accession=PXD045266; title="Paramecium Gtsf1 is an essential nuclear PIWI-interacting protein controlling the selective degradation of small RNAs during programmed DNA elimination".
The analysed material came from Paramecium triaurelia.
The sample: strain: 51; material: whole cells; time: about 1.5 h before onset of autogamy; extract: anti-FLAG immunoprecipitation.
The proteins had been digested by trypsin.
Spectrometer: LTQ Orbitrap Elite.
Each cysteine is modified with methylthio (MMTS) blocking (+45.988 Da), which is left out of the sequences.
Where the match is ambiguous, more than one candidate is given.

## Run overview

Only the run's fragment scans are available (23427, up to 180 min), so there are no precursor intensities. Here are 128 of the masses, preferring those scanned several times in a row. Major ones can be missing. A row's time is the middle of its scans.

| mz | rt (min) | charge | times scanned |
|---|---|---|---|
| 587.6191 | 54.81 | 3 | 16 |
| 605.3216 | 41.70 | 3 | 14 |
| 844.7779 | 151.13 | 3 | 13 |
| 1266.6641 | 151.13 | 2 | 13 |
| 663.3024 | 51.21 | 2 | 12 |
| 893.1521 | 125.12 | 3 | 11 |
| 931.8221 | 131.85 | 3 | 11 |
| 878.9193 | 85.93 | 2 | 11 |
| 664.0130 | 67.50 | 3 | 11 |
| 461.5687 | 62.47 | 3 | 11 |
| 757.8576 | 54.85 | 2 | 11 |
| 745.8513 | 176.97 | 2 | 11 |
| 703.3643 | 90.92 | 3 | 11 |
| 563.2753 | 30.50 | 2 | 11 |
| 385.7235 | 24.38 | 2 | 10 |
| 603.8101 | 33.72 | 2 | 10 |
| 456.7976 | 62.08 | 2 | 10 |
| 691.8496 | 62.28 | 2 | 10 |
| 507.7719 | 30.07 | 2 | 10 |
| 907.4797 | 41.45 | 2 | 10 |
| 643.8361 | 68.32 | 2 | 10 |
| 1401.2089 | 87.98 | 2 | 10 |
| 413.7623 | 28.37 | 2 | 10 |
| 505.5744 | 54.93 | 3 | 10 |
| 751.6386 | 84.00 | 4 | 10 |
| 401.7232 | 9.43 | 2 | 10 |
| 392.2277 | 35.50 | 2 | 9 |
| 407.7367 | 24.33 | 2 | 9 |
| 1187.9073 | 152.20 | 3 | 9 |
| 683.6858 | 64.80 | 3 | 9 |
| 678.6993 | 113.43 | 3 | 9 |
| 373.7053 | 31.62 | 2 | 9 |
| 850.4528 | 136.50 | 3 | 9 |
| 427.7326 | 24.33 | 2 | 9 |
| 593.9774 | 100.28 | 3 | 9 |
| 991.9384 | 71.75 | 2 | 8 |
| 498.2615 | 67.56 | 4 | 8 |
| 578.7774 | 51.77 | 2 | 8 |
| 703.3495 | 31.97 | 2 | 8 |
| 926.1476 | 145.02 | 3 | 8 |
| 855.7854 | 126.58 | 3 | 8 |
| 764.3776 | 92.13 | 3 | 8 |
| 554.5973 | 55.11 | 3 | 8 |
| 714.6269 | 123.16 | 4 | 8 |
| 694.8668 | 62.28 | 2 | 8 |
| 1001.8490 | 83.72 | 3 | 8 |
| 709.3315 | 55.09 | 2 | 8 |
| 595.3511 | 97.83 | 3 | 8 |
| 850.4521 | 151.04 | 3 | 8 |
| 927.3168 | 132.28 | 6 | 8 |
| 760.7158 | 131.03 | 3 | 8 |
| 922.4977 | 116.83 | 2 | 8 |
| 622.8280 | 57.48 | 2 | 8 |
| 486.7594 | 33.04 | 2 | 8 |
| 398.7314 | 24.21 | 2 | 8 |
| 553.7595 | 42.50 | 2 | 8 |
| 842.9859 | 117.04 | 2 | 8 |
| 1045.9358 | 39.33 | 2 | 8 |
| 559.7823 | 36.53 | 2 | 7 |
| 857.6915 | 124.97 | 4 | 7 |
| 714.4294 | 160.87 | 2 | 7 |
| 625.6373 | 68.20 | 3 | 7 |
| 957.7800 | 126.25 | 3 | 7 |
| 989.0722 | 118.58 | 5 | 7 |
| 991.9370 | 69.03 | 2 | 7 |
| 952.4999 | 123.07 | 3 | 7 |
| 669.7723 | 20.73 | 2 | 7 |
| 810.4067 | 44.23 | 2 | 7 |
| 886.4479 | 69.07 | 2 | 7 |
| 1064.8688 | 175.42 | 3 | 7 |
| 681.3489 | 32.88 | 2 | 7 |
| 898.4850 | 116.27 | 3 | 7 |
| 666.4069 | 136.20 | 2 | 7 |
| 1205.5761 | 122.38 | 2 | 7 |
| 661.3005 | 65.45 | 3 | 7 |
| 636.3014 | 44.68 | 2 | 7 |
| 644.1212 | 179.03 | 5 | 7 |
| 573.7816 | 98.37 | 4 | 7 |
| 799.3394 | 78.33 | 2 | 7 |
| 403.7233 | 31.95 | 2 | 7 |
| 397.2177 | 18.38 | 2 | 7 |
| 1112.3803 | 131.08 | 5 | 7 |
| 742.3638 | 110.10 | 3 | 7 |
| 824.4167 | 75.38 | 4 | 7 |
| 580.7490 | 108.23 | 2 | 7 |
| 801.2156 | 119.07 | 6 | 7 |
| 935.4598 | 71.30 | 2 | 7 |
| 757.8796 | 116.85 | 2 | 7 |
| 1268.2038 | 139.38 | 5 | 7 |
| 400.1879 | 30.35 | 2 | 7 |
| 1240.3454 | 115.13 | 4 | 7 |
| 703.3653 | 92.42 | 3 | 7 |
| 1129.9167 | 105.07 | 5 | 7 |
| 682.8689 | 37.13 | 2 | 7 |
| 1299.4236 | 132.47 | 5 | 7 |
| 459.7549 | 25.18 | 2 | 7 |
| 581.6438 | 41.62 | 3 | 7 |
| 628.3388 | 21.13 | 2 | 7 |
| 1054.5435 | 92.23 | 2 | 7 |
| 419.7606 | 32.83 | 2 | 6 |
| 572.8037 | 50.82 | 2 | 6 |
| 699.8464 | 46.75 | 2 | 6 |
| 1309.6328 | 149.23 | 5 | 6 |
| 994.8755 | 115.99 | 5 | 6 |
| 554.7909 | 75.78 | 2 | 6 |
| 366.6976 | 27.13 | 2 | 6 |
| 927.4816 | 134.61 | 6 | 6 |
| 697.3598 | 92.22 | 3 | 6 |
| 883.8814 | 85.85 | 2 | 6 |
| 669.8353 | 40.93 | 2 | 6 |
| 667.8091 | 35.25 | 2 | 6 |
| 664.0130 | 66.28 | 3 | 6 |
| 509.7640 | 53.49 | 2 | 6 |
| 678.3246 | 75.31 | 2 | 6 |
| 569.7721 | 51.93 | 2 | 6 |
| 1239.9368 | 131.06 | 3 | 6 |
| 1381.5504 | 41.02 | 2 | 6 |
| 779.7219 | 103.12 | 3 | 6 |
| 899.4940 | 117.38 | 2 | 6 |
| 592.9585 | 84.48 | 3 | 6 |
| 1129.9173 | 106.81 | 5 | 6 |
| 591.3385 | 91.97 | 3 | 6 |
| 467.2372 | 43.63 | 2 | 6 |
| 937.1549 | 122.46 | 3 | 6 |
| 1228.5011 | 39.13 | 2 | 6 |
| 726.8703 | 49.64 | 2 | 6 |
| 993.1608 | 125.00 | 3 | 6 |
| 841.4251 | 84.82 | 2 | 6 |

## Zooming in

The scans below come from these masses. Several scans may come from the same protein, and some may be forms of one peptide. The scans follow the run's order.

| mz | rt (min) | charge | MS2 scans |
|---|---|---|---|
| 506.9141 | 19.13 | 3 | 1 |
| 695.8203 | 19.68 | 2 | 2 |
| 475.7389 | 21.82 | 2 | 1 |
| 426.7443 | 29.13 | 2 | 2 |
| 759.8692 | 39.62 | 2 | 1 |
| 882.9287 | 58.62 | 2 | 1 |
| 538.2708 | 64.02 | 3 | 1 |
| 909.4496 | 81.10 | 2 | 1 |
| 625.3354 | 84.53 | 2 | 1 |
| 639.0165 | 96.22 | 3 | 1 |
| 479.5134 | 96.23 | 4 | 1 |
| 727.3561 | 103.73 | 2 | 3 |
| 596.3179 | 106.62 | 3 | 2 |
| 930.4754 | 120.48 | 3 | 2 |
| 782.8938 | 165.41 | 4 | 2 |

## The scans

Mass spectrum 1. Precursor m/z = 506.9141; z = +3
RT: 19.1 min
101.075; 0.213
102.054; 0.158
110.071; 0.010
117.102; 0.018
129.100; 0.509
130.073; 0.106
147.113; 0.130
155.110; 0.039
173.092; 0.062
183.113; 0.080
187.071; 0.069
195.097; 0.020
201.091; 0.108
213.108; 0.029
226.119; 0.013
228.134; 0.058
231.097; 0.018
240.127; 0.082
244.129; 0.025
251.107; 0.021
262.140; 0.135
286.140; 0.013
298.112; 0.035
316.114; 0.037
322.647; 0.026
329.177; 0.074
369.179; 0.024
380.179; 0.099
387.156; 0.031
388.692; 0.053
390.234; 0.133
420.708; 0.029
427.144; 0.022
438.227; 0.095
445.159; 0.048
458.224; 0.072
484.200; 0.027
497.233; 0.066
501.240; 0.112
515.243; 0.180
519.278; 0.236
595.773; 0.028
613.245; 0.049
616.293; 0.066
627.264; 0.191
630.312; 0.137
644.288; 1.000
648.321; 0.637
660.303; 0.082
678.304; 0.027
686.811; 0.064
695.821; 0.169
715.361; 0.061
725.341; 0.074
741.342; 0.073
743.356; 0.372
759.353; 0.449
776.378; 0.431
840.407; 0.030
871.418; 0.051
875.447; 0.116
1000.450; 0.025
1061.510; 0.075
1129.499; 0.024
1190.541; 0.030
Identified fragments:
m/z 147.113: y1+
m/z 262.140: y2+
m/z 390.234: y3+
m/z 519.278: y4+
m/z 648.321: y5+
m/z 776.378: y6+
m/z 388.692: y6++
m/z 875.447: y7+
m/z 438.227: y7++
m/z 1061.510: y9+
m/z 1190.541: y10+
m/z 595.773: y10++
m/z 660.303: y11++
m/z 695.821: y12++
m/z 329.177: b3+
m/z 458.224: b4+
m/z 515.243: b5+
m/z 644.288: b6+
m/z 322.647: b6++
m/z 743.356: b7+
m/z 871.418: b8+
m/z 1000.450: b9+
m/z 1129.499: b10+
m/z 686.811: b12++
m/z 129.100: y1-H2O+
m/z 244.129: y2-H2O+
m/z 630.312: y5-H2O+
m/z 759.353: y6-NH3+
m/z 380.179: y6-NH3++
m/z 183.113: b2-NH3+
m/z 497.233: b5-H2O+
m/z 627.264: b6-NH3+
m/z 725.341: b7-H2O+
m/z 678.304: b12-NH3++
m/z 616.293: a6+
m/z 715.361: a7+
m/z 501.240: prec-NH3+++
m/z 187.071: int EG
m/z 228.134: int VQ
m/z 286.140: int GEV
m/z 316.114: int EEG
m/z 445.159: int EEGE
m/z 102.054: immonium E
Match: KAEEGEVQEEKDK
Estimated confidence: confident

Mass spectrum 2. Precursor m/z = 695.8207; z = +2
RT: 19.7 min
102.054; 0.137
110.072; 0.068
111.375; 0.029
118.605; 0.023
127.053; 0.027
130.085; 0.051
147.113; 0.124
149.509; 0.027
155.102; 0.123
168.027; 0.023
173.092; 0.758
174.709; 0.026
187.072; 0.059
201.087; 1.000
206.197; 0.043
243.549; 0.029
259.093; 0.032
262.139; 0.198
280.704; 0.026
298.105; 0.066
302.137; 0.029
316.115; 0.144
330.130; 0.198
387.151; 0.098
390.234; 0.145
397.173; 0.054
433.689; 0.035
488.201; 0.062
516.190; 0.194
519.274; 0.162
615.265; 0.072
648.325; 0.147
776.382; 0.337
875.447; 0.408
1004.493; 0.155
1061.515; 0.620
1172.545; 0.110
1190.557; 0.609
Compared with scan 1, the neutral mass is about 128.09 Da lighter. Shared peaks include that scan's y2+, y3+, y4+, y5+, y6+, y7+, y9+ and y10+. Moved by the same mass: that scan's b3+ to 201.087 (b2+ here), b4+ to 330.130 (b3+ here), b5+ to 387.151 (b4+ here), b6+ to 516.190 (b5+ here), b7+ to 615.265 (b6+ here).
Identified fragments:
m/z 147.113: y1+
m/z 262.139: y2+
m/z 390.234: y3+
m/z 519.274: y4+
m/z 648.325: y5+
m/z 776.382: y6+
m/z 875.447: y7+
m/z 1004.493: y8+
m/z 1061.515: y9+
m/z 1190.557: y10+
m/z 201.087: b2+
m/z 330.130: b3+
m/z 387.151: b4+
m/z 516.190: b5+
m/z 615.265: b6+
m/z 130.085: y1-NH3+
m/z 1172.545: y10-H2O+
m/z 173.092: a2+
m/z 302.137: a3+
m/z 488.201: a5+
m/z 187.072: int EG
m/z 259.093: int EE
m/z 298.105: int EEG-H2O
m/z 316.115: int EEG
m/z 102.054: immonium E
Match: AEEGEVQEEKDK
Estimated confidence: confident

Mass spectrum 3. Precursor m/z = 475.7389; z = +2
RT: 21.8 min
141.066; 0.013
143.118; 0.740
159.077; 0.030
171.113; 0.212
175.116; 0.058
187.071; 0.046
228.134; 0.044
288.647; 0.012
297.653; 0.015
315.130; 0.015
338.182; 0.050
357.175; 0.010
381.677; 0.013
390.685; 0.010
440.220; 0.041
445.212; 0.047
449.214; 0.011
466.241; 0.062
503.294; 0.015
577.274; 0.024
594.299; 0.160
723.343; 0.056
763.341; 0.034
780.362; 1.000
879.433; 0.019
Identified fragments:
m/z 338.182: y2+
m/z 466.241: y3+
m/z 594.299: y4+
m/z 297.653: y4++
m/z 723.343: y5+
m/z 780.362: y6+
m/z 390.685: y6++
m/z 879.433: y7+
m/z 440.220: y7++
m/z 171.113: b2+
m/z 228.134: b3+
m/z 357.175: b4+
m/z 449.214: y3-NH3+
m/z 577.274: y4-NH3+
m/z 763.341: y6-NH3+
m/z 381.677: y6-H2O++
m/z 143.118: a2+
m/z 159.077: int GE-CO
m/z 187.071: int GE
m/z 315.130: int GEQ
Match: AVGEQQYR
Estimated confidence: confident

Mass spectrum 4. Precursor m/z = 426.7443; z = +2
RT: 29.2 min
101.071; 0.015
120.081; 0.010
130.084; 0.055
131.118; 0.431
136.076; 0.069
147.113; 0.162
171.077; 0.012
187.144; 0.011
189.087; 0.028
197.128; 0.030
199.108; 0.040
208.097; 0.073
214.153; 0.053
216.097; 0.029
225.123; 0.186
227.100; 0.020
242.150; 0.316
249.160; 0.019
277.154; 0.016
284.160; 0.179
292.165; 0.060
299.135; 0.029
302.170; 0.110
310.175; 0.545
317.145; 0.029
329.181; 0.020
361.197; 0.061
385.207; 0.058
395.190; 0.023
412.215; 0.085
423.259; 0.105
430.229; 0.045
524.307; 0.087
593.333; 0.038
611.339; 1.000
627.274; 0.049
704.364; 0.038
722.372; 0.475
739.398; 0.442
Identified fragments:
m/z 147.113: y1+
m/z 310.175: y2+
m/z 423.259: y3+
m/z 524.307: y4+
m/z 611.339: y5+
m/z 739.398: y6+
m/z 242.150: b2+
m/z 329.181: b3+
m/z 430.229: b4+
m/z 130.084: y1-NH3+
m/z 292.165: y2-H2O+
m/z 593.333: y5-H2O+
m/z 722.372: y6-NH3+
m/z 361.197: y6-H2O++
m/z 225.123: b2-NH3+
m/z 412.215: b4-H2O+
m/z 214.153: a2+
m/z 171.077: int ST-H2O
m/z 189.087: int ST
m/z 216.097: int QS
m/z 249.160: int IY-CO
m/z 277.154: int IY
m/z 284.160: int STI-H2O
m/z 299.135: int QST-H2O
m/z 302.170: int STI
m/z 317.145: int QST
m/z 101.071: immonium Q
m/z 136.076: immonium Y
Match: LQSTIYK
Estimated confidence: fairly confident
Alternative assignments: LQSTLYK (doubtful)
The I/L forms fit the peaks equally well.

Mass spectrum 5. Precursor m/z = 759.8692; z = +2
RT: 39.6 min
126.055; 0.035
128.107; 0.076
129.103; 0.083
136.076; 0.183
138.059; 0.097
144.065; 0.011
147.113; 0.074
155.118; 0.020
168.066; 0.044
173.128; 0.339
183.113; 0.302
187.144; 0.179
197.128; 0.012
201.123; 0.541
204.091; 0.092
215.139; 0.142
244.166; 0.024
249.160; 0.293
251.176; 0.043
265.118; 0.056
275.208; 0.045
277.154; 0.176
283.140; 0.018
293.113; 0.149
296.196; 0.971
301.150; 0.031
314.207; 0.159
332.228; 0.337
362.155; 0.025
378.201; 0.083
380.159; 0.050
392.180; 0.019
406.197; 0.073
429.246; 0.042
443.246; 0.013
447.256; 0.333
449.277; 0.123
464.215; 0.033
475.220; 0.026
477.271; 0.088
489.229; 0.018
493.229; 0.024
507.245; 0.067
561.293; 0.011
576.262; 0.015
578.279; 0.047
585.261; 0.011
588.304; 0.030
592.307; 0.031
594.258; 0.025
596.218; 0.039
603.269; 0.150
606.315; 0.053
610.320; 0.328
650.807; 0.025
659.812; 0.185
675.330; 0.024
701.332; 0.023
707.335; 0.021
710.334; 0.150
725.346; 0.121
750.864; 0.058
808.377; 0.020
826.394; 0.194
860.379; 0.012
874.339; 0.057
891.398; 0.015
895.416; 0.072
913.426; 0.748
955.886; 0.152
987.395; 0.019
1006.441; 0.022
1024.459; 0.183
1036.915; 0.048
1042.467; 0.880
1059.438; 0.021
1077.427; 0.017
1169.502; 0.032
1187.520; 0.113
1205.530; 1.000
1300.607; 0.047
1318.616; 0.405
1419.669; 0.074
Identified fragments:
m/z 147.113: y1+
m/z 275.208: y2+
m/z 332.228: y3+
m/z 447.256: y4+
m/z 610.320: y5+
m/z 725.346: y6+
m/z 826.394: y7+
m/z 913.426: y8+
m/z 1042.467: y9+
m/z 1205.530: y10+
m/z 603.269: y10++
m/z 1318.616: y11+
m/z 659.812: y11++
m/z 1419.669: y12+
m/z 710.334: y12++
m/z 201.123: b2+
m/z 314.207: b3+
m/z 477.271: b4+
m/z 606.315: b5+
m/z 1187.520: b10+
m/z 129.103: y1-H2O+
m/z 429.246: y4-H2O+
m/z 707.335: y6-H2O+
m/z 808.377: y7-H2O+
m/z 895.416: y8-H2O+
m/z 1024.459: y9-H2O+
m/z 594.258: y10-H2O++
m/z 1300.607: y11-H2O+
m/z 650.807: y11-H2O++
m/z 701.332: y12-H2O++
m/z 183.113: b2-H2O+
m/z 296.196: b3-H2O+
m/z 588.304: b5-H2O+
m/z 675.330: b6-H2O+
m/z 1169.502: b10-H2O+
m/z 173.128: a2+
m/z 449.277: a4+
m/z 750.864: prec-H2O++
m/z 187.144: int TL-CO
m/z 197.128: int TL-H2O
m/z 215.139: int TL
m/z 249.160: int LY-CO
m/z 265.118: int YE-CO
m/z 277.154: int LY
m/z 293.113: int YE
m/z 301.150: int N(deam)GK
m/z 378.201: int TLY
m/z 406.197: int LYE
m/z 464.215: int YN(deam)GK
m/z 493.229: int LYES
m/z 507.245: int TLYE
m/z 136.076: immonium Y
Match: VTLYESTDYN(deam)GKK
Estimated confidence: confident

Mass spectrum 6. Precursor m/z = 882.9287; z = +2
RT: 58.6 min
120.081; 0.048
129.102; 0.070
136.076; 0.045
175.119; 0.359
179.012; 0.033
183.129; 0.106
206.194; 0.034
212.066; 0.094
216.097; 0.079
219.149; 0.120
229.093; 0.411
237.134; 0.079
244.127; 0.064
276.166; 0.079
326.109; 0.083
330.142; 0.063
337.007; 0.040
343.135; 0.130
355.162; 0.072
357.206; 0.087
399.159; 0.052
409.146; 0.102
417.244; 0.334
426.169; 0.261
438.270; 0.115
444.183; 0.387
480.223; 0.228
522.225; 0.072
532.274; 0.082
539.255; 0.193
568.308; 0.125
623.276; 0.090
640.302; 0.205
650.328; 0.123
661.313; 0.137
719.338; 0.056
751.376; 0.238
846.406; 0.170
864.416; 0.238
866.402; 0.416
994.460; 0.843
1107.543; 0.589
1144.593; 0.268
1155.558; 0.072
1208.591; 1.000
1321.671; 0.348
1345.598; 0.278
Identified fragments:
m/z 175.119: y1+
m/z 276.166: y2+
m/z 480.223: y4+
m/z 650.328: y6+
m/z 751.376: y7+
m/z 866.402: y8+
m/z 994.460: y9+
m/z 1107.543: y10+
m/z 1208.591: y11+
m/z 1321.671: y12+
m/z 229.093: b2+
m/z 343.135: b3+
m/z 444.183: b4+
m/z 1144.593: y11-CH4SO+
m/z 212.066: b2-NH3+
m/z 326.109: b3-NH3+
m/z 426.169: b4-H2O+
m/z 539.255: b5-H2O+
m/z 640.302: b6-H2O+
m/z 216.097: int NT
m/z 330.142: int NNT
Match: NNNTLTIQDTGIGM(ox)TR
Estimated confidence: confident

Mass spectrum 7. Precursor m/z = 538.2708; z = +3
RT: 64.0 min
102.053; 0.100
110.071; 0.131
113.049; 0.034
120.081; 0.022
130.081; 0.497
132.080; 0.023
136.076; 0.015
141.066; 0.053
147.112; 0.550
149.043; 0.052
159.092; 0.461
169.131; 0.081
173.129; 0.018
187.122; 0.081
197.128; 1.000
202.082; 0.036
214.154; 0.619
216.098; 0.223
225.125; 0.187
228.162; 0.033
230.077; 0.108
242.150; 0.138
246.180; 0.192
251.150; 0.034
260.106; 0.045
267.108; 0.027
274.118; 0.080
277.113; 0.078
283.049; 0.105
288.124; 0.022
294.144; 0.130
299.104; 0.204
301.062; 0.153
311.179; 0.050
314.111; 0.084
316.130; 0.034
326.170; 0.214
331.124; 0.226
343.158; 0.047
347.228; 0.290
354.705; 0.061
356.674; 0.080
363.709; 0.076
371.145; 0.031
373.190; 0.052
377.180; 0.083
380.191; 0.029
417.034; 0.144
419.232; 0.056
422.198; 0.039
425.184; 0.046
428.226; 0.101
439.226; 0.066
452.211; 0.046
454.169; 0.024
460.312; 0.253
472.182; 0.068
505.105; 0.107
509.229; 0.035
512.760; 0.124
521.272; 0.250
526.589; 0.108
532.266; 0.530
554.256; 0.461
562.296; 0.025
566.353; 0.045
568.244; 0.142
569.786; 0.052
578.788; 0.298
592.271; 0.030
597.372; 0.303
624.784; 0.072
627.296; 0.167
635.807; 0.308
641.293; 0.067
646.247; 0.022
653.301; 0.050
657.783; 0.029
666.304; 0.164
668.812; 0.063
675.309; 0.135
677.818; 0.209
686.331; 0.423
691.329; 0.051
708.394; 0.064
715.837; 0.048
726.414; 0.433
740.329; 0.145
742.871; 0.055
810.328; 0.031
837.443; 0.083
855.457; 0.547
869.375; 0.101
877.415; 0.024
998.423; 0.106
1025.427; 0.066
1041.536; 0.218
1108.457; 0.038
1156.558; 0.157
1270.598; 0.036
Identified fragments:
m/z 147.112: y1+
m/z 246.180: y2+
m/z 347.228: y3+
m/z 460.312: y4+
m/z 597.372: y5+
m/z 726.414: y6+
m/z 363.709: y6++
m/z 855.457: y7+
m/z 1041.536: y8+
m/z 521.272: y8++
m/z 1156.558: y9+
m/z 578.788: y9++
m/z 1270.598: y10+
m/z 635.807: y10++
m/z 686.331: y11++
m/z 742.871: y12++
m/z 242.150: b2+
m/z 354.705: y6-H2O++
m/z 837.443: y7-H2O+
m/z 512.760: y8-NH3++
m/z 627.296: y10-NH3++
m/z 677.818: y11-NH3++
m/z 225.125: b2-NH3+
m/z 326.170: b3-NH3+
m/z 439.226: b4-H2O+
m/z 554.256: b5-H2O+
m/z 740.329: b6-H2O+
m/z 869.375: b7-H2O+
m/z 998.423: b8-H2O+
m/z 568.244: b9-H2O++
m/z 624.784: b10-H2O++
m/z 675.309: b11-H2O++
m/z 214.154: a2+
m/z 532.266: prec-H2O+++
m/z 202.082: int ND-CO
m/z 216.098: int TN
m/z 230.077: int ND
m/z 251.150: int HL
m/z 267.108: int EH
m/z 316.130: int WE
m/z 331.124: int TND
m/z 380.191: int EHL
m/z 102.053: immonium E
m/z 110.071: immonium H
m/z 159.092: immonium W
Match: QLTNDWEEHLTVK
Estimated confidence: confident

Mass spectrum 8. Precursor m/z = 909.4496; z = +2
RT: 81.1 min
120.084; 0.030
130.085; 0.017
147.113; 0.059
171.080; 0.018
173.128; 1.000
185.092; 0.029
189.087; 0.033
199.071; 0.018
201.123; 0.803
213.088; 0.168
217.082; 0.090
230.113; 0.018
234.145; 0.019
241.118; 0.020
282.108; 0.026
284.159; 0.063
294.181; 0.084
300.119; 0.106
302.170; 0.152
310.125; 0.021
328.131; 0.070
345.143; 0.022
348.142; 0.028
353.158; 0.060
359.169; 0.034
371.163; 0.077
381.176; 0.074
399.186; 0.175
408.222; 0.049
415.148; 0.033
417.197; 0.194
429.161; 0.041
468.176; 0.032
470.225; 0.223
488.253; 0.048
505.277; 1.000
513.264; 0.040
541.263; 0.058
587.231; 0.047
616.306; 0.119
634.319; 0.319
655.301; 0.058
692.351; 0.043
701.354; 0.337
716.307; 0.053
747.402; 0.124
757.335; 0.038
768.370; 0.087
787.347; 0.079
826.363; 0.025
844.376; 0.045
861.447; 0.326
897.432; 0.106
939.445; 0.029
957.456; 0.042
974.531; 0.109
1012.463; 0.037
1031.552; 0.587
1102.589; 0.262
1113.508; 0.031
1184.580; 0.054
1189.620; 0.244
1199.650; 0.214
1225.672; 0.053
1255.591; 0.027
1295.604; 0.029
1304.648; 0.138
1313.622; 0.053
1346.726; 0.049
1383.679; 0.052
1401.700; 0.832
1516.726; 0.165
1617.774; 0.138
Identified fragments:
m/z 147.113: y1+
m/z 294.181: y2+
m/z 408.222: y3+
m/z 505.277: y4+
m/z 634.319: y5+
m/z 747.402: y6+
m/z 861.447: y7+
m/z 974.531: y8+
m/z 1031.552: y9+
m/z 1102.589: y10+
m/z 1189.620: y11+
m/z 1304.648: y12+
m/z 1401.700: y13+
m/z 701.354: y13++
m/z 1516.726: y14+
m/z 1617.774: y15+
m/z 201.123: b2+
m/z 302.170: b3+
m/z 417.197: b4+
m/z 716.307: b7+
m/z 787.347: b8+
m/z 844.376: b9+
m/z 957.456: b10+
m/z 1184.580: b12+
m/z 1313.622: b13+
m/z 130.085: y1-NH3+
m/z 488.253: y4-NH3+
m/z 616.306: y5-H2O+
m/z 1383.679: y13-H2O+
m/z 692.351: y13-H2O++
m/z 284.159: b3-H2O+
m/z 399.186: b4-H2O+
m/z 826.363: b9-H2O+
m/z 939.445: b10-H2O+
m/z 1295.604: b13-H2O+
m/z 173.128: a2+
m/z 185.092: int DP-CO
m/z 189.087: int TD-CO
m/z 199.071: int TD-H2O
m/z 213.088: int DP
m/z 217.082: int TD
m/z 282.108: int PDS-H2O
m/z 300.119: int PDS
m/z 359.169: int PNF
m/z 415.148: int DPDS
m/z 429.161: int TDPD
m/z 541.263: int PDSAGL
Match: SITDPDSAGLNIEPNFK
Estimated confidence: confident

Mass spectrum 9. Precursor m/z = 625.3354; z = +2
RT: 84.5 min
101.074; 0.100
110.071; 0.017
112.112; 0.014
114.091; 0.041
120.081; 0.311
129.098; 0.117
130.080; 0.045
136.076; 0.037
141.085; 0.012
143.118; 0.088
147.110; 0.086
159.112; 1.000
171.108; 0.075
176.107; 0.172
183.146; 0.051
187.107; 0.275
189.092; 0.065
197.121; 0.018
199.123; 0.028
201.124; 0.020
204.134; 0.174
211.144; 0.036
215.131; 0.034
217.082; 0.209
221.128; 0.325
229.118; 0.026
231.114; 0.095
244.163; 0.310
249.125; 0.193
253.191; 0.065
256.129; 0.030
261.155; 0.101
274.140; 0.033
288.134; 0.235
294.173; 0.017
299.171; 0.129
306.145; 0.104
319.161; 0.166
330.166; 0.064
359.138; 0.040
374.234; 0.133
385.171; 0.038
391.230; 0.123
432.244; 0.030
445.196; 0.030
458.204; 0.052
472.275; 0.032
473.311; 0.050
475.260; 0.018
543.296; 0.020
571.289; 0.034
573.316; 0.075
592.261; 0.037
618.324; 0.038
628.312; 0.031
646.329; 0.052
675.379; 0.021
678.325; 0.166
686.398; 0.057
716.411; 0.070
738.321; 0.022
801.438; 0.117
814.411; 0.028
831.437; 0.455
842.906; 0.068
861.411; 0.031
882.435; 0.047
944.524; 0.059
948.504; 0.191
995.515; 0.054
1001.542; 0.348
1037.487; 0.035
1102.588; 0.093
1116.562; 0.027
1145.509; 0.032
Identified fragments:
m/z 261.155: y2+
m/z 374.234: y3+
m/z 473.311: y4+
m/z 716.411: y6+
m/z 831.437: y7+
m/z 944.524: y8+
m/z 1001.542: y9+
m/z 1102.588: y10+
m/z 249.125: b2+
m/z 306.145: b3+
m/z 814.411: y7-NH3+
m/z 231.114: b2-H2O+
m/z 288.134: b3-H2O+
m/z 221.128: a2+
m/z 458.204: int N(deam)GWV
m/z 120.081: immonium F
Match: FTGIN(deam)GWVLNK
Estimated confidence: confident

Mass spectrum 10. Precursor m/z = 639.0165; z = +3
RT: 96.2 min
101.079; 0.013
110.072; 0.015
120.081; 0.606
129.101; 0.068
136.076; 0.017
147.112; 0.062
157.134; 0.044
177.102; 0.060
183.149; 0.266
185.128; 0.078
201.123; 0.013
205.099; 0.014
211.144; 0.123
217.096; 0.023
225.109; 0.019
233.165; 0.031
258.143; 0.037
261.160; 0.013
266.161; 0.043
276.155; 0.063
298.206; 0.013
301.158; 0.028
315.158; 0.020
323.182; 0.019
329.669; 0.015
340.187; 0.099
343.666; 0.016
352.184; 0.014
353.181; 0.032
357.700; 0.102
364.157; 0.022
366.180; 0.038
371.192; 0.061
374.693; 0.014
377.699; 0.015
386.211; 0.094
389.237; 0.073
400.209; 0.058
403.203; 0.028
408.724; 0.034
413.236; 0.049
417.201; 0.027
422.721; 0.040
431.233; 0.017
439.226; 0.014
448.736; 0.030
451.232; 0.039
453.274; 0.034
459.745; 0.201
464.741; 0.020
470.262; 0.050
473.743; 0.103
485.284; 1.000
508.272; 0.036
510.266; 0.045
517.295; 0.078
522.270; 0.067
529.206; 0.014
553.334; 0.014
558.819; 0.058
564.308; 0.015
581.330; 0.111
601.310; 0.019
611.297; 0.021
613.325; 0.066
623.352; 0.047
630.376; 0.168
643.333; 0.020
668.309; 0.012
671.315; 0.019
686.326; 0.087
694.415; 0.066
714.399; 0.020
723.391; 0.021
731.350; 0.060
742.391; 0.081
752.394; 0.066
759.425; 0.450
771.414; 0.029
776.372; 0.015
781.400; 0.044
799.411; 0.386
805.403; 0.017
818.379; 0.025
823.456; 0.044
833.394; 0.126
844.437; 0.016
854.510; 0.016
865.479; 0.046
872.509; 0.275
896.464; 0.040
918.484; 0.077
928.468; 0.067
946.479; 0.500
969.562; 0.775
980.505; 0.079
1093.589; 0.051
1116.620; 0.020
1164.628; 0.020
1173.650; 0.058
Identified fragments:
m/z 147.112: y1+
m/z 276.155: y2+
m/z 389.237: y3+
m/z 517.295: y4+
m/z 630.376: y5+
m/z 759.425: y6+
m/z 872.509: y7+
m/z 969.562: y8+
m/z 485.284: y8++
m/z 558.819: y9++
m/z 1173.650: y10+
m/z 266.161: b2+
m/z 177.102: b3++
m/z 315.158: b5++
m/z 742.391: b6+
m/z 799.411: b7+
m/z 400.209: b7++
m/z 946.479: b8+
m/z 473.743: b8++
m/z 522.270: b9++
m/z 643.333: b11++
m/z 129.101: y1-H2O+
m/z 258.143: y2-H2O+
m/z 611.297: b5-H2O+
m/z 781.400: b7-H2O+
m/z 928.468: b8-H2O+
m/z 464.741: b8-H2O++
m/z 714.399: a6+
m/z 771.414: a7+
m/z 918.484: a8+
m/z 183.149: int PI-CO
m/z 205.099: int GF
m/z 211.144: int PI
m/z 233.165: int FI-CO
m/z 261.160: int FI
m/z 340.187: int PIE
m/z 353.181: int ELQ-H2O
m/z 371.192: int ELQ
m/z 453.274: int PIEL
m/z 581.330: int PIELQ
m/z 694.415: int PIELQI
m/z 110.072: immonium H
m/z 120.081: immonium F
Match: KHSEFIGFPIELQIEK
Estimated confidence: confident

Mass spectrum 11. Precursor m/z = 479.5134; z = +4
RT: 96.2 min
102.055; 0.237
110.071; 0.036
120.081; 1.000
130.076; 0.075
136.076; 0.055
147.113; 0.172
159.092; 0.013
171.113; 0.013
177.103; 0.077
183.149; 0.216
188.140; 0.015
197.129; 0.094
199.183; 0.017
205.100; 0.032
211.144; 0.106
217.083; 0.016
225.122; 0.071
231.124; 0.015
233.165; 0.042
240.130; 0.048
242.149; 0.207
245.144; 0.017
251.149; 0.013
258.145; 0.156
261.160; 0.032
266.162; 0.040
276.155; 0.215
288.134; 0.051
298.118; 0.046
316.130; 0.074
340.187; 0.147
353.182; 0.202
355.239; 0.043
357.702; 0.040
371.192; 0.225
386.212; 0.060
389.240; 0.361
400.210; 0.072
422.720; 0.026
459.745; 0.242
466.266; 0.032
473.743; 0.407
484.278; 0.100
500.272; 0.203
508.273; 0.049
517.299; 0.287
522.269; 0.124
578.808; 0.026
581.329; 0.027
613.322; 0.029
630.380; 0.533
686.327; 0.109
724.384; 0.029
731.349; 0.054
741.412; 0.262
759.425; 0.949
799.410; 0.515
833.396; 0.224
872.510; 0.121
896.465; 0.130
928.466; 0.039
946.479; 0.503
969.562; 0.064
The same neutral mass as scan 10, in a different charge state and at about the same time. The peaks in common include scan 10's y1+, y2+, y3+, y4+, y5+, y6+, y7+ and y8+.
Identified fragments:
m/z 147.113: y1+
m/z 276.155: y2+
m/z 389.240: y3+
m/z 517.299: y4+
m/z 630.380: y5+
m/z 759.425: y6+
m/z 872.510: y7+
m/z 969.562: y8+
m/z 266.162: b2+
m/z 177.103: b3++
m/z 799.410: b7+
m/z 400.210: b7++
m/z 946.479: b8+
m/z 473.743: b8++
m/z 522.269: b9++
m/z 578.808: b10++
m/z 386.212: b10+++
m/z 258.145: y2-H2O+
m/z 500.272: y4-NH3+
m/z 741.412: y6-H2O+
m/z 724.384: b6-H2O+
m/z 928.466: b8-H2O+
m/z 171.113: int IG
m/z 183.149: int PI-CO
m/z 211.144: int PI
m/z 217.083: int SE
m/z 233.165: int FI-CO
m/z 242.149: int LQ
m/z 261.160: int FI
m/z 340.187: int PIE
m/z 353.182: int ELQ-H2O
m/z 371.192: int ELQ
m/z 484.278: int IELQ
m/z 581.329: int PIELQ
m/z 102.055: immonium E
m/z 110.071: immonium H
m/z 120.081: immonium F
Match: KHSEFIGFPIELQIEK
Estimated confidence: confident

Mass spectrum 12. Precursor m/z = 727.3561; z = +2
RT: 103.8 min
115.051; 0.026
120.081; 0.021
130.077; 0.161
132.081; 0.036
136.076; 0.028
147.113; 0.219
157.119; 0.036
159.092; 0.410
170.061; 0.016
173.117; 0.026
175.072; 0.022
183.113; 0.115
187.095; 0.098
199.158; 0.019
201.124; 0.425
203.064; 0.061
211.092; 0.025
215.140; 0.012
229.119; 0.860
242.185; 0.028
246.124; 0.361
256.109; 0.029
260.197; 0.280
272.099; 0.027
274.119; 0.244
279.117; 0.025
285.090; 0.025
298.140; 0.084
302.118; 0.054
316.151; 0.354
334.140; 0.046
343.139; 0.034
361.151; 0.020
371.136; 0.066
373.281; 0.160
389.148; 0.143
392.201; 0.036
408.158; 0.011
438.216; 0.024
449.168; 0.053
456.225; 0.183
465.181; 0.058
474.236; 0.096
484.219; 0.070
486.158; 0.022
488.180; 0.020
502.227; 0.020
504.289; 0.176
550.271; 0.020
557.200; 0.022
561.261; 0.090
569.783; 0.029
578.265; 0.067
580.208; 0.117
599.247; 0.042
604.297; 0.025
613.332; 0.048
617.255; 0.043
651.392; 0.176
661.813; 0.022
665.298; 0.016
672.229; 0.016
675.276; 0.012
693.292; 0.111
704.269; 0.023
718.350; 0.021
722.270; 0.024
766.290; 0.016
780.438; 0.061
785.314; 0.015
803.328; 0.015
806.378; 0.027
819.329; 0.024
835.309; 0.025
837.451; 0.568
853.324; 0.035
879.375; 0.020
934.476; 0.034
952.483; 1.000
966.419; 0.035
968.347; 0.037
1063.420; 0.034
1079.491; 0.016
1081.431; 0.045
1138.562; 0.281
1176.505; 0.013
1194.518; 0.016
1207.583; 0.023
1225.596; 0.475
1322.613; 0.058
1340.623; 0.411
Identified fragments:
m/z 147.113: y1+
m/z 260.197: y2+
m/z 373.281: y3+
m/z 651.392: y5+
m/z 780.438: y6+
m/z 837.451: y7+
m/z 952.483: y8+
m/z 1138.562: y9+
m/z 569.783: y9++
m/z 1225.596: y10+
m/z 1340.623: y11+
m/z 229.119: b2+
m/z 316.151: b3+
m/z 502.227: b4+
m/z 617.255: b5+
m/z 803.328: b7+
m/z 1081.431: b9+
m/z 1194.518: b10+
m/z 242.185: y2-H2O+
m/z 934.476: y8-H2O+
m/z 1207.583: y10-H2O+
m/z 604.297: y10-H2O++
m/z 1322.613: y11-H2O+
m/z 661.813: y11-H2O++
m/z 298.140: b3-H2O+
m/z 484.219: b4-H2O+
m/z 599.247: b5-H2O+
m/z 785.314: b7-H2O+
m/z 1063.420: b9-H2O+
m/z 1176.505: b10-H2O+
m/z 201.124: a2+
m/z 474.236: a4+
m/z 718.350: prec-H2O++
m/z 246.124: int SW-CO
m/z 256.109: int SW-H2O
m/z 274.119: int SW
m/z 279.117: int FM
m/z 334.140: int GEF
m/z 371.136: int DSW-H2O
m/z 389.148: int DSW
m/z 392.201: int FMI
m/z 408.158: int EFM
m/z 449.168: int DGEF
m/z 465.181: int GEFM
m/z 488.180: int WDGE
m/z 120.081: immonium F
m/z 159.092: immonium W
Match: IDSWDGEFMIIK
Estimated confidence: confident

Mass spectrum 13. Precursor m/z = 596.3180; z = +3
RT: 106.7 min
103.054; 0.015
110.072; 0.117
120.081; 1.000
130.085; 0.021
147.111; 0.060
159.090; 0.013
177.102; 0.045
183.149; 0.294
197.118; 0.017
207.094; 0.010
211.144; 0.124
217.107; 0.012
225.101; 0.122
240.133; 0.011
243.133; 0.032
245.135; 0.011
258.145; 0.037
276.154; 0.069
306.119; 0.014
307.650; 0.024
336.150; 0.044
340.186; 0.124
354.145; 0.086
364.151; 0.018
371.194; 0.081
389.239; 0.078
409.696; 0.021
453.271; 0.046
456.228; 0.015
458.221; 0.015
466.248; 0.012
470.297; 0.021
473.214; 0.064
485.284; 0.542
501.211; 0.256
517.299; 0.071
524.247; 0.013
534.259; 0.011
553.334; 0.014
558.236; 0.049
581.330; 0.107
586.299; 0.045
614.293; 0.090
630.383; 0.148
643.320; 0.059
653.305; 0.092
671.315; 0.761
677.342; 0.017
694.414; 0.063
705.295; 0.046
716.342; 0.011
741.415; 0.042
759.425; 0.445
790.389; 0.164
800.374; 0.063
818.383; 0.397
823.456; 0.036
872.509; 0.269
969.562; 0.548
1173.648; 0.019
Relative to scan 11, this peptide measures about 128.09 Da lighter. Recurring here: scan 11's y1+, y2+, y3+, y4+, y5+, y6+, y7+ and y8+. Shifted by that mass, divided by the ion's charge: scan 11's b7+ to 671.315 (b6+ here), b8+ to 818.383 (b7+ here), b8++ to 409.696 (b7++ here), b9++ to 458.221 (b8++ here).
Identified fragments:
m/z 147.111: y1+
m/z 276.154: y2+
m/z 389.239: y3+
m/z 517.299: y4+
m/z 630.383: y5+
m/z 759.425: y6+
m/z 872.509: y7+
m/z 969.562: y8+
m/z 485.284: y8++
m/z 1173.648: y10+
m/z 225.101: b2+
m/z 354.145: b3+
m/z 501.211: b4+
m/z 614.293: b5+
m/z 307.650: b5++
m/z 671.315: b6+
m/z 818.383: b7+
m/z 409.696: b7++
m/z 458.221: b8++
m/z 130.085: y1-NH3+
m/z 258.145: y2-H2O+
m/z 741.415: y6-H2O+
m/z 653.305: b6-H2O+
m/z 800.374: b7-H2O+
m/z 473.214: a4+
m/z 586.299: a5+
m/z 643.320: a6+
m/z 790.389: a7+
m/z 183.149: int PI-CO
m/z 211.144: int PI
m/z 243.133: int IE
m/z 340.186: int PIE
m/z 364.151: int SEF
m/z 371.194: int ELQ
m/z 453.271: int PIEL
m/z 581.330: int PIELQ
m/z 694.414: int PIELQI
m/z 110.072: immonium H
m/z 120.081: immonium F
Match: HSEFIGFPIELQIEK
Estimated confidence: confident

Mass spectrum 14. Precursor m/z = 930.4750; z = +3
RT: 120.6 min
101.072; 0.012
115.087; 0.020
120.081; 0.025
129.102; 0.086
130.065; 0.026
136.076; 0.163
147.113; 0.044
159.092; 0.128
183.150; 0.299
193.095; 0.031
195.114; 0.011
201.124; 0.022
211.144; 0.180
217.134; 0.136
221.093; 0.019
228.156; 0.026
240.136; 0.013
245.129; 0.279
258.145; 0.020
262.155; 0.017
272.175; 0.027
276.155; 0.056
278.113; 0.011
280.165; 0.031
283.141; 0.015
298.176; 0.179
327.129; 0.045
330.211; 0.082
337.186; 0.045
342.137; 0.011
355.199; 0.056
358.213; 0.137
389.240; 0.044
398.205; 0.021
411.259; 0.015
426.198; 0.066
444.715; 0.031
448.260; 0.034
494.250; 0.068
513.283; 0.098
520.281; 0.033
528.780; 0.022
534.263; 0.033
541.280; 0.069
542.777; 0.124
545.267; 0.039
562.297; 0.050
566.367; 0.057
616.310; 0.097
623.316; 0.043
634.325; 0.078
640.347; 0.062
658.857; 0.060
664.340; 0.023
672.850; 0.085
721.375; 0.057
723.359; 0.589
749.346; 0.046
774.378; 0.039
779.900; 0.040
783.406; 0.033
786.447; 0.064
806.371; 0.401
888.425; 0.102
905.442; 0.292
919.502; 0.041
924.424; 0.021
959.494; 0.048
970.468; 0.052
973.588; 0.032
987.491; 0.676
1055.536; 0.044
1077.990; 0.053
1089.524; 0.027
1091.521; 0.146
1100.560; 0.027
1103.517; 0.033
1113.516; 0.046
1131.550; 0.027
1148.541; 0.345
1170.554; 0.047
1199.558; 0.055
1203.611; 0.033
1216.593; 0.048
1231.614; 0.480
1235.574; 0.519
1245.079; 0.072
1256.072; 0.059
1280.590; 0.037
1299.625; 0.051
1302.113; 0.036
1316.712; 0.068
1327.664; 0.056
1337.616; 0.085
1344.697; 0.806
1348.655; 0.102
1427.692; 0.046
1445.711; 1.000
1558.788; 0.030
Identified fragments:
m/z 147.113: y1+
m/z 276.155: y2+
m/z 389.240: y3+
m/z 520.281: y4+
m/z 634.325: y5+
m/z 749.346: y6+
m/z 806.371: y7+
m/z 905.442: y8+
m/z 1091.521: y9+
m/z 1148.541: y10+
m/z 1235.574: y11+
m/z 1348.655: y12+
m/z 1445.711: y13+
m/z 723.359: y13++
m/z 1558.788: y14+
m/z 779.900: y14++
m/z 448.260: b4+
m/z 562.297: b5+
m/z 774.378: b7+
m/z 888.425: b8+
m/z 444.715: b8++
m/z 987.491: b9+
m/z 494.250: b9++
m/z 542.777: b10++
m/z 1231.614: b11+
m/z 616.310: b11++
m/z 1344.697: b12+
m/z 672.850: b12++
m/z 721.375: b13++
m/z 129.102: y1-H2O+
m/z 258.145: y2-H2O+
m/z 1427.692: y13-H2O+
m/z 211.144: b2-NH3+
m/z 545.267: b5-NH3+
m/z 970.468: b9-NH3+
m/z 534.263: b10-NH3++
m/z 1327.664: b12-NH3+
m/z 664.340: b12-NH3++
m/z 959.494: a9+
m/z 1203.611: a11+
m/z 201.124: int IS
m/z 217.134: int PF-CO
m/z 221.093: int GY
m/z 245.129: int PF
m/z 278.113: int YN
m/z 280.165: int PIS-H2O
m/z 298.176: int PIS
m/z 327.129: int NPD
m/z 355.199: int PISG
m/z 358.213: int PFI
m/z 411.259: int IPIS
m/z 426.198: int PDNV
m/z 541.280: int PISGW
m/z 640.347: int PISGWV
m/z 120.081: immonium F
m/z 136.076: immonium Y
m/z 159.092: immonium W
Match: KVGYNPDNVPFIPISGWVGDNMLEK
Estimated confidence: confident

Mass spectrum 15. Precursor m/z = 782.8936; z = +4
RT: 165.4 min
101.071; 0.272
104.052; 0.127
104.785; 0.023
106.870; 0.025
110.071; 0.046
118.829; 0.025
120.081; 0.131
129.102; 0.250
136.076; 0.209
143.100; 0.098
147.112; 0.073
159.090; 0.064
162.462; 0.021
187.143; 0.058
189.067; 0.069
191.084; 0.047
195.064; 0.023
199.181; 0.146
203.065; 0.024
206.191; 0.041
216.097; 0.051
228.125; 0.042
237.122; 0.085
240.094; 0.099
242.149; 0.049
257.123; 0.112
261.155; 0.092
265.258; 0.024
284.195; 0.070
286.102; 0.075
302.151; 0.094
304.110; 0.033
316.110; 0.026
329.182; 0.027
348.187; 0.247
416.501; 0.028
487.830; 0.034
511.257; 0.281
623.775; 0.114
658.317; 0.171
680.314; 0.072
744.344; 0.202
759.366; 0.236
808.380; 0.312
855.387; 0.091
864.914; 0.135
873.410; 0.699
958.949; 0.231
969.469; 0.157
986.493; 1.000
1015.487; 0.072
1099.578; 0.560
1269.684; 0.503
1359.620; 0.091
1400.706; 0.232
Identified fragments:
m/z 147.112: y1+
m/z 261.155: y2+
m/z 348.187: y3+
m/z 511.257: y4+
m/z 658.317: y5+
m/z 759.366: y6+
m/z 873.410: y7+
m/z 986.493: y8+
m/z 1099.578: y9+
m/z 1269.684: y11+
m/z 1400.706: y12+
m/z 623.775: b10++
m/z 1359.620: b11+
m/z 680.314: b11++
m/z 744.344: b12++
m/z 808.380: b13++
m/z 864.914: b14++
m/z 958.949: b16++
m/z 1015.487: b17++
m/z 129.102: y1-H2O+
m/z 855.387: y7-H2O+
m/z 969.469: y8-NH3+
m/z 189.067: int MG
m/z 216.097: int NT
m/z 242.149: int IQ
m/z 257.123: int QQ
m/z 284.195: int GLI
m/z 302.151: int LMG
m/z 329.182: int INT
m/z 101.071: immonium Q
m/z 104.052: immonium M
m/z 110.071: immonium H
m/z 120.081: immonium F
m/z 136.076: immonium Y
Match: KEEQFHFNADIQQLMGLIINTFYSNK
Estimated confidence: confident

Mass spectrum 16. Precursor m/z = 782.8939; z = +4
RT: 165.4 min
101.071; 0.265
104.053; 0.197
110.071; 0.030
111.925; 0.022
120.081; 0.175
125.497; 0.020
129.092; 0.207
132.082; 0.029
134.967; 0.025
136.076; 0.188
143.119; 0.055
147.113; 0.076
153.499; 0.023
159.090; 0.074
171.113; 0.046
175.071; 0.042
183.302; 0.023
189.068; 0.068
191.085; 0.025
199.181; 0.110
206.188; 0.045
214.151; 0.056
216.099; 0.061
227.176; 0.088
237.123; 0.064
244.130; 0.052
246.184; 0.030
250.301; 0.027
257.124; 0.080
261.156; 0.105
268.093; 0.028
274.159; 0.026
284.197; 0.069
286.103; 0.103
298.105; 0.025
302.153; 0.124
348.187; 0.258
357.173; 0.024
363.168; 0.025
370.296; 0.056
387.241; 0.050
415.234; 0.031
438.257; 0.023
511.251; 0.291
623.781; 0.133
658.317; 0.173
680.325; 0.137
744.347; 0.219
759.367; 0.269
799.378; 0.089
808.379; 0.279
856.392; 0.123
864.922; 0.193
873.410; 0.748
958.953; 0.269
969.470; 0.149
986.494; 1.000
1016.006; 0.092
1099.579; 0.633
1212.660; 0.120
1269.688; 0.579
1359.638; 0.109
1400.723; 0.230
Same precursor as scan 15 and at about the same time. Recurring here: that scan's y4+, y5+, y6+, y7+, y8+, y9+, y11+ and y12+.
Identified fragments:
m/z 147.113: y1+
m/z 261.156: y2+
m/z 348.187: y3+
m/z 511.251: y4+
m/z 658.317: y5+
m/z 759.367: y6+
m/z 873.410: y7+
m/z 986.494: y8+
m/z 1099.579: y9+
m/z 1212.660: y10+
m/z 1269.688: y11+
m/z 1400.723: y12+
m/z 799.378: b6+
m/z 623.781: b10++
m/z 1359.638: b11+
m/z 680.325: b11++
m/z 744.347: b12++
m/z 808.379: b13++
m/z 864.922: b14++
m/z 958.953: b16++
m/z 244.130: y2-NH3+
m/z 856.392: y7-NH3+
m/z 969.470: y8-NH3+
m/z 143.119: int GL-CO
m/z 171.113: int GL
m/z 189.068: int MG
m/z 199.181: int LI-CO
m/z 216.099: int NT
m/z 227.176: int LI
m/z 257.124: int QQ
m/z 284.197: int GLI
m/z 302.153: int LMG
m/z 363.168: int NTF
m/z 101.071: immonium Q
m/z 104.053: immonium M
m/z 110.071: immonium H
m/z 120.081: immonium F
m/z 136.076: immonium Y
Match: KEEQFHFNADIQQLMGLIINTFYSNK
Estimated confidence: confident

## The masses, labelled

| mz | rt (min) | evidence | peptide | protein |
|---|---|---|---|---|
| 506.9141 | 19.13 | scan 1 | KAEEGEVQEEKDK | Histidine kinase/HSP90-like ATPase domain-containing protein (A0A8S1VQE0) |
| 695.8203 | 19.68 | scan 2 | AEEGEVQEEKDK | Histidine kinase/HSP90-like ATPase domain-containing protein (A0A8S1VQE0) |
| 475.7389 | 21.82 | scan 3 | AVGEQQYR | Histidine kinase/HSP90-like ATPase domain-containing protein (A0A8S1VQE0) |
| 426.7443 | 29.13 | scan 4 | LQSTIYK | Beta/gamma crystallin 'Greek key' domain-containing protein (A0A8S1WZK8) |
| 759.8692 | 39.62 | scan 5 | VTLYESTDYN(deam)GKK | Beta/gamma crystallin 'Greek key' domain-containing protein (A0A8S1WZK8) |
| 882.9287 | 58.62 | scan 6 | NNNTLTIQDTGIGM(ox)TR | Histidine kinase/HSP90-like ATPase domain-containing protein (A0A8S1VQE0) |
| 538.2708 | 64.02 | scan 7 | QLTNDWEEHLTVK | a variant or close relative of Histidine kinase/HSP90-like ATPase domain-containing protein (A0A8S1VQE0) |
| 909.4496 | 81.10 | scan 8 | SITDPDSAGLNIEPNFK | a variant or close relative of Histidine kinase/HSP90-like ATPase domain-containing protein (A0A8S1VQE0) |
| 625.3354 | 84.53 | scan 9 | FTGIN(deam)GWVLNK | Beta/gamma crystallin 'Greek key' domain-containing protein (A0A8S1WZK8) |
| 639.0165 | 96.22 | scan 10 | KHSEFIGFPIELQIEK | Histidine kinase/HSP90-like ATPase domain-containing protein (A0A8S1VQE0) |
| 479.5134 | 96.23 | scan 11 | KHSEFIGFPIELQIEK | Histidine kinase/HSP90-like ATPase domain-containing protein (A0A8S1VQE0) |
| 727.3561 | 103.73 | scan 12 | IDSWDGEFMIIK | Beta/gamma crystallin 'Greek key' domain-containing protein (A0A8S1WZK8) |
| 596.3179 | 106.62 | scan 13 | HSEFIGFPIELQIEK | Histidine kinase/HSP90-like ATPase domain-containing protein (A0A8S1VQE0) |
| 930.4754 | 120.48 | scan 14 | KVGYNPDNVPFIPISGWVGDNMLEK | a variant or close relative of Tr-type G domain-containing protein (A0A8S1XCX6) |
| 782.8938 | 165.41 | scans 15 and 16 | KEEQFHFNADIQQLMGLIINTFYSNK | Histidine kinase/HSP90-like ATPase domain-containing protein (A0A8S1VQE0) |

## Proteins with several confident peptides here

- Scans 1, 2, 3, 6, 7, 8, 10, 11, 13, 15 and 16: 9 peptides of Histidine kinase/HSP90-like ATPase domain-containing protein (POCTA_138.1.T0600092, A0A8S1VQE0, Paramecium octaurelia) or of its close relatives.
- Scans 4, 5, 9 and 12: 4 peptides of Beta/gamma crystallin 'Greek key' domain-containing protein (POCTA_138.1.T1090058, A0A8S1WZK8, Paramecium octaurelia). These scans cover residues 400-410, 452-470 and 589-601 of its 634 residues.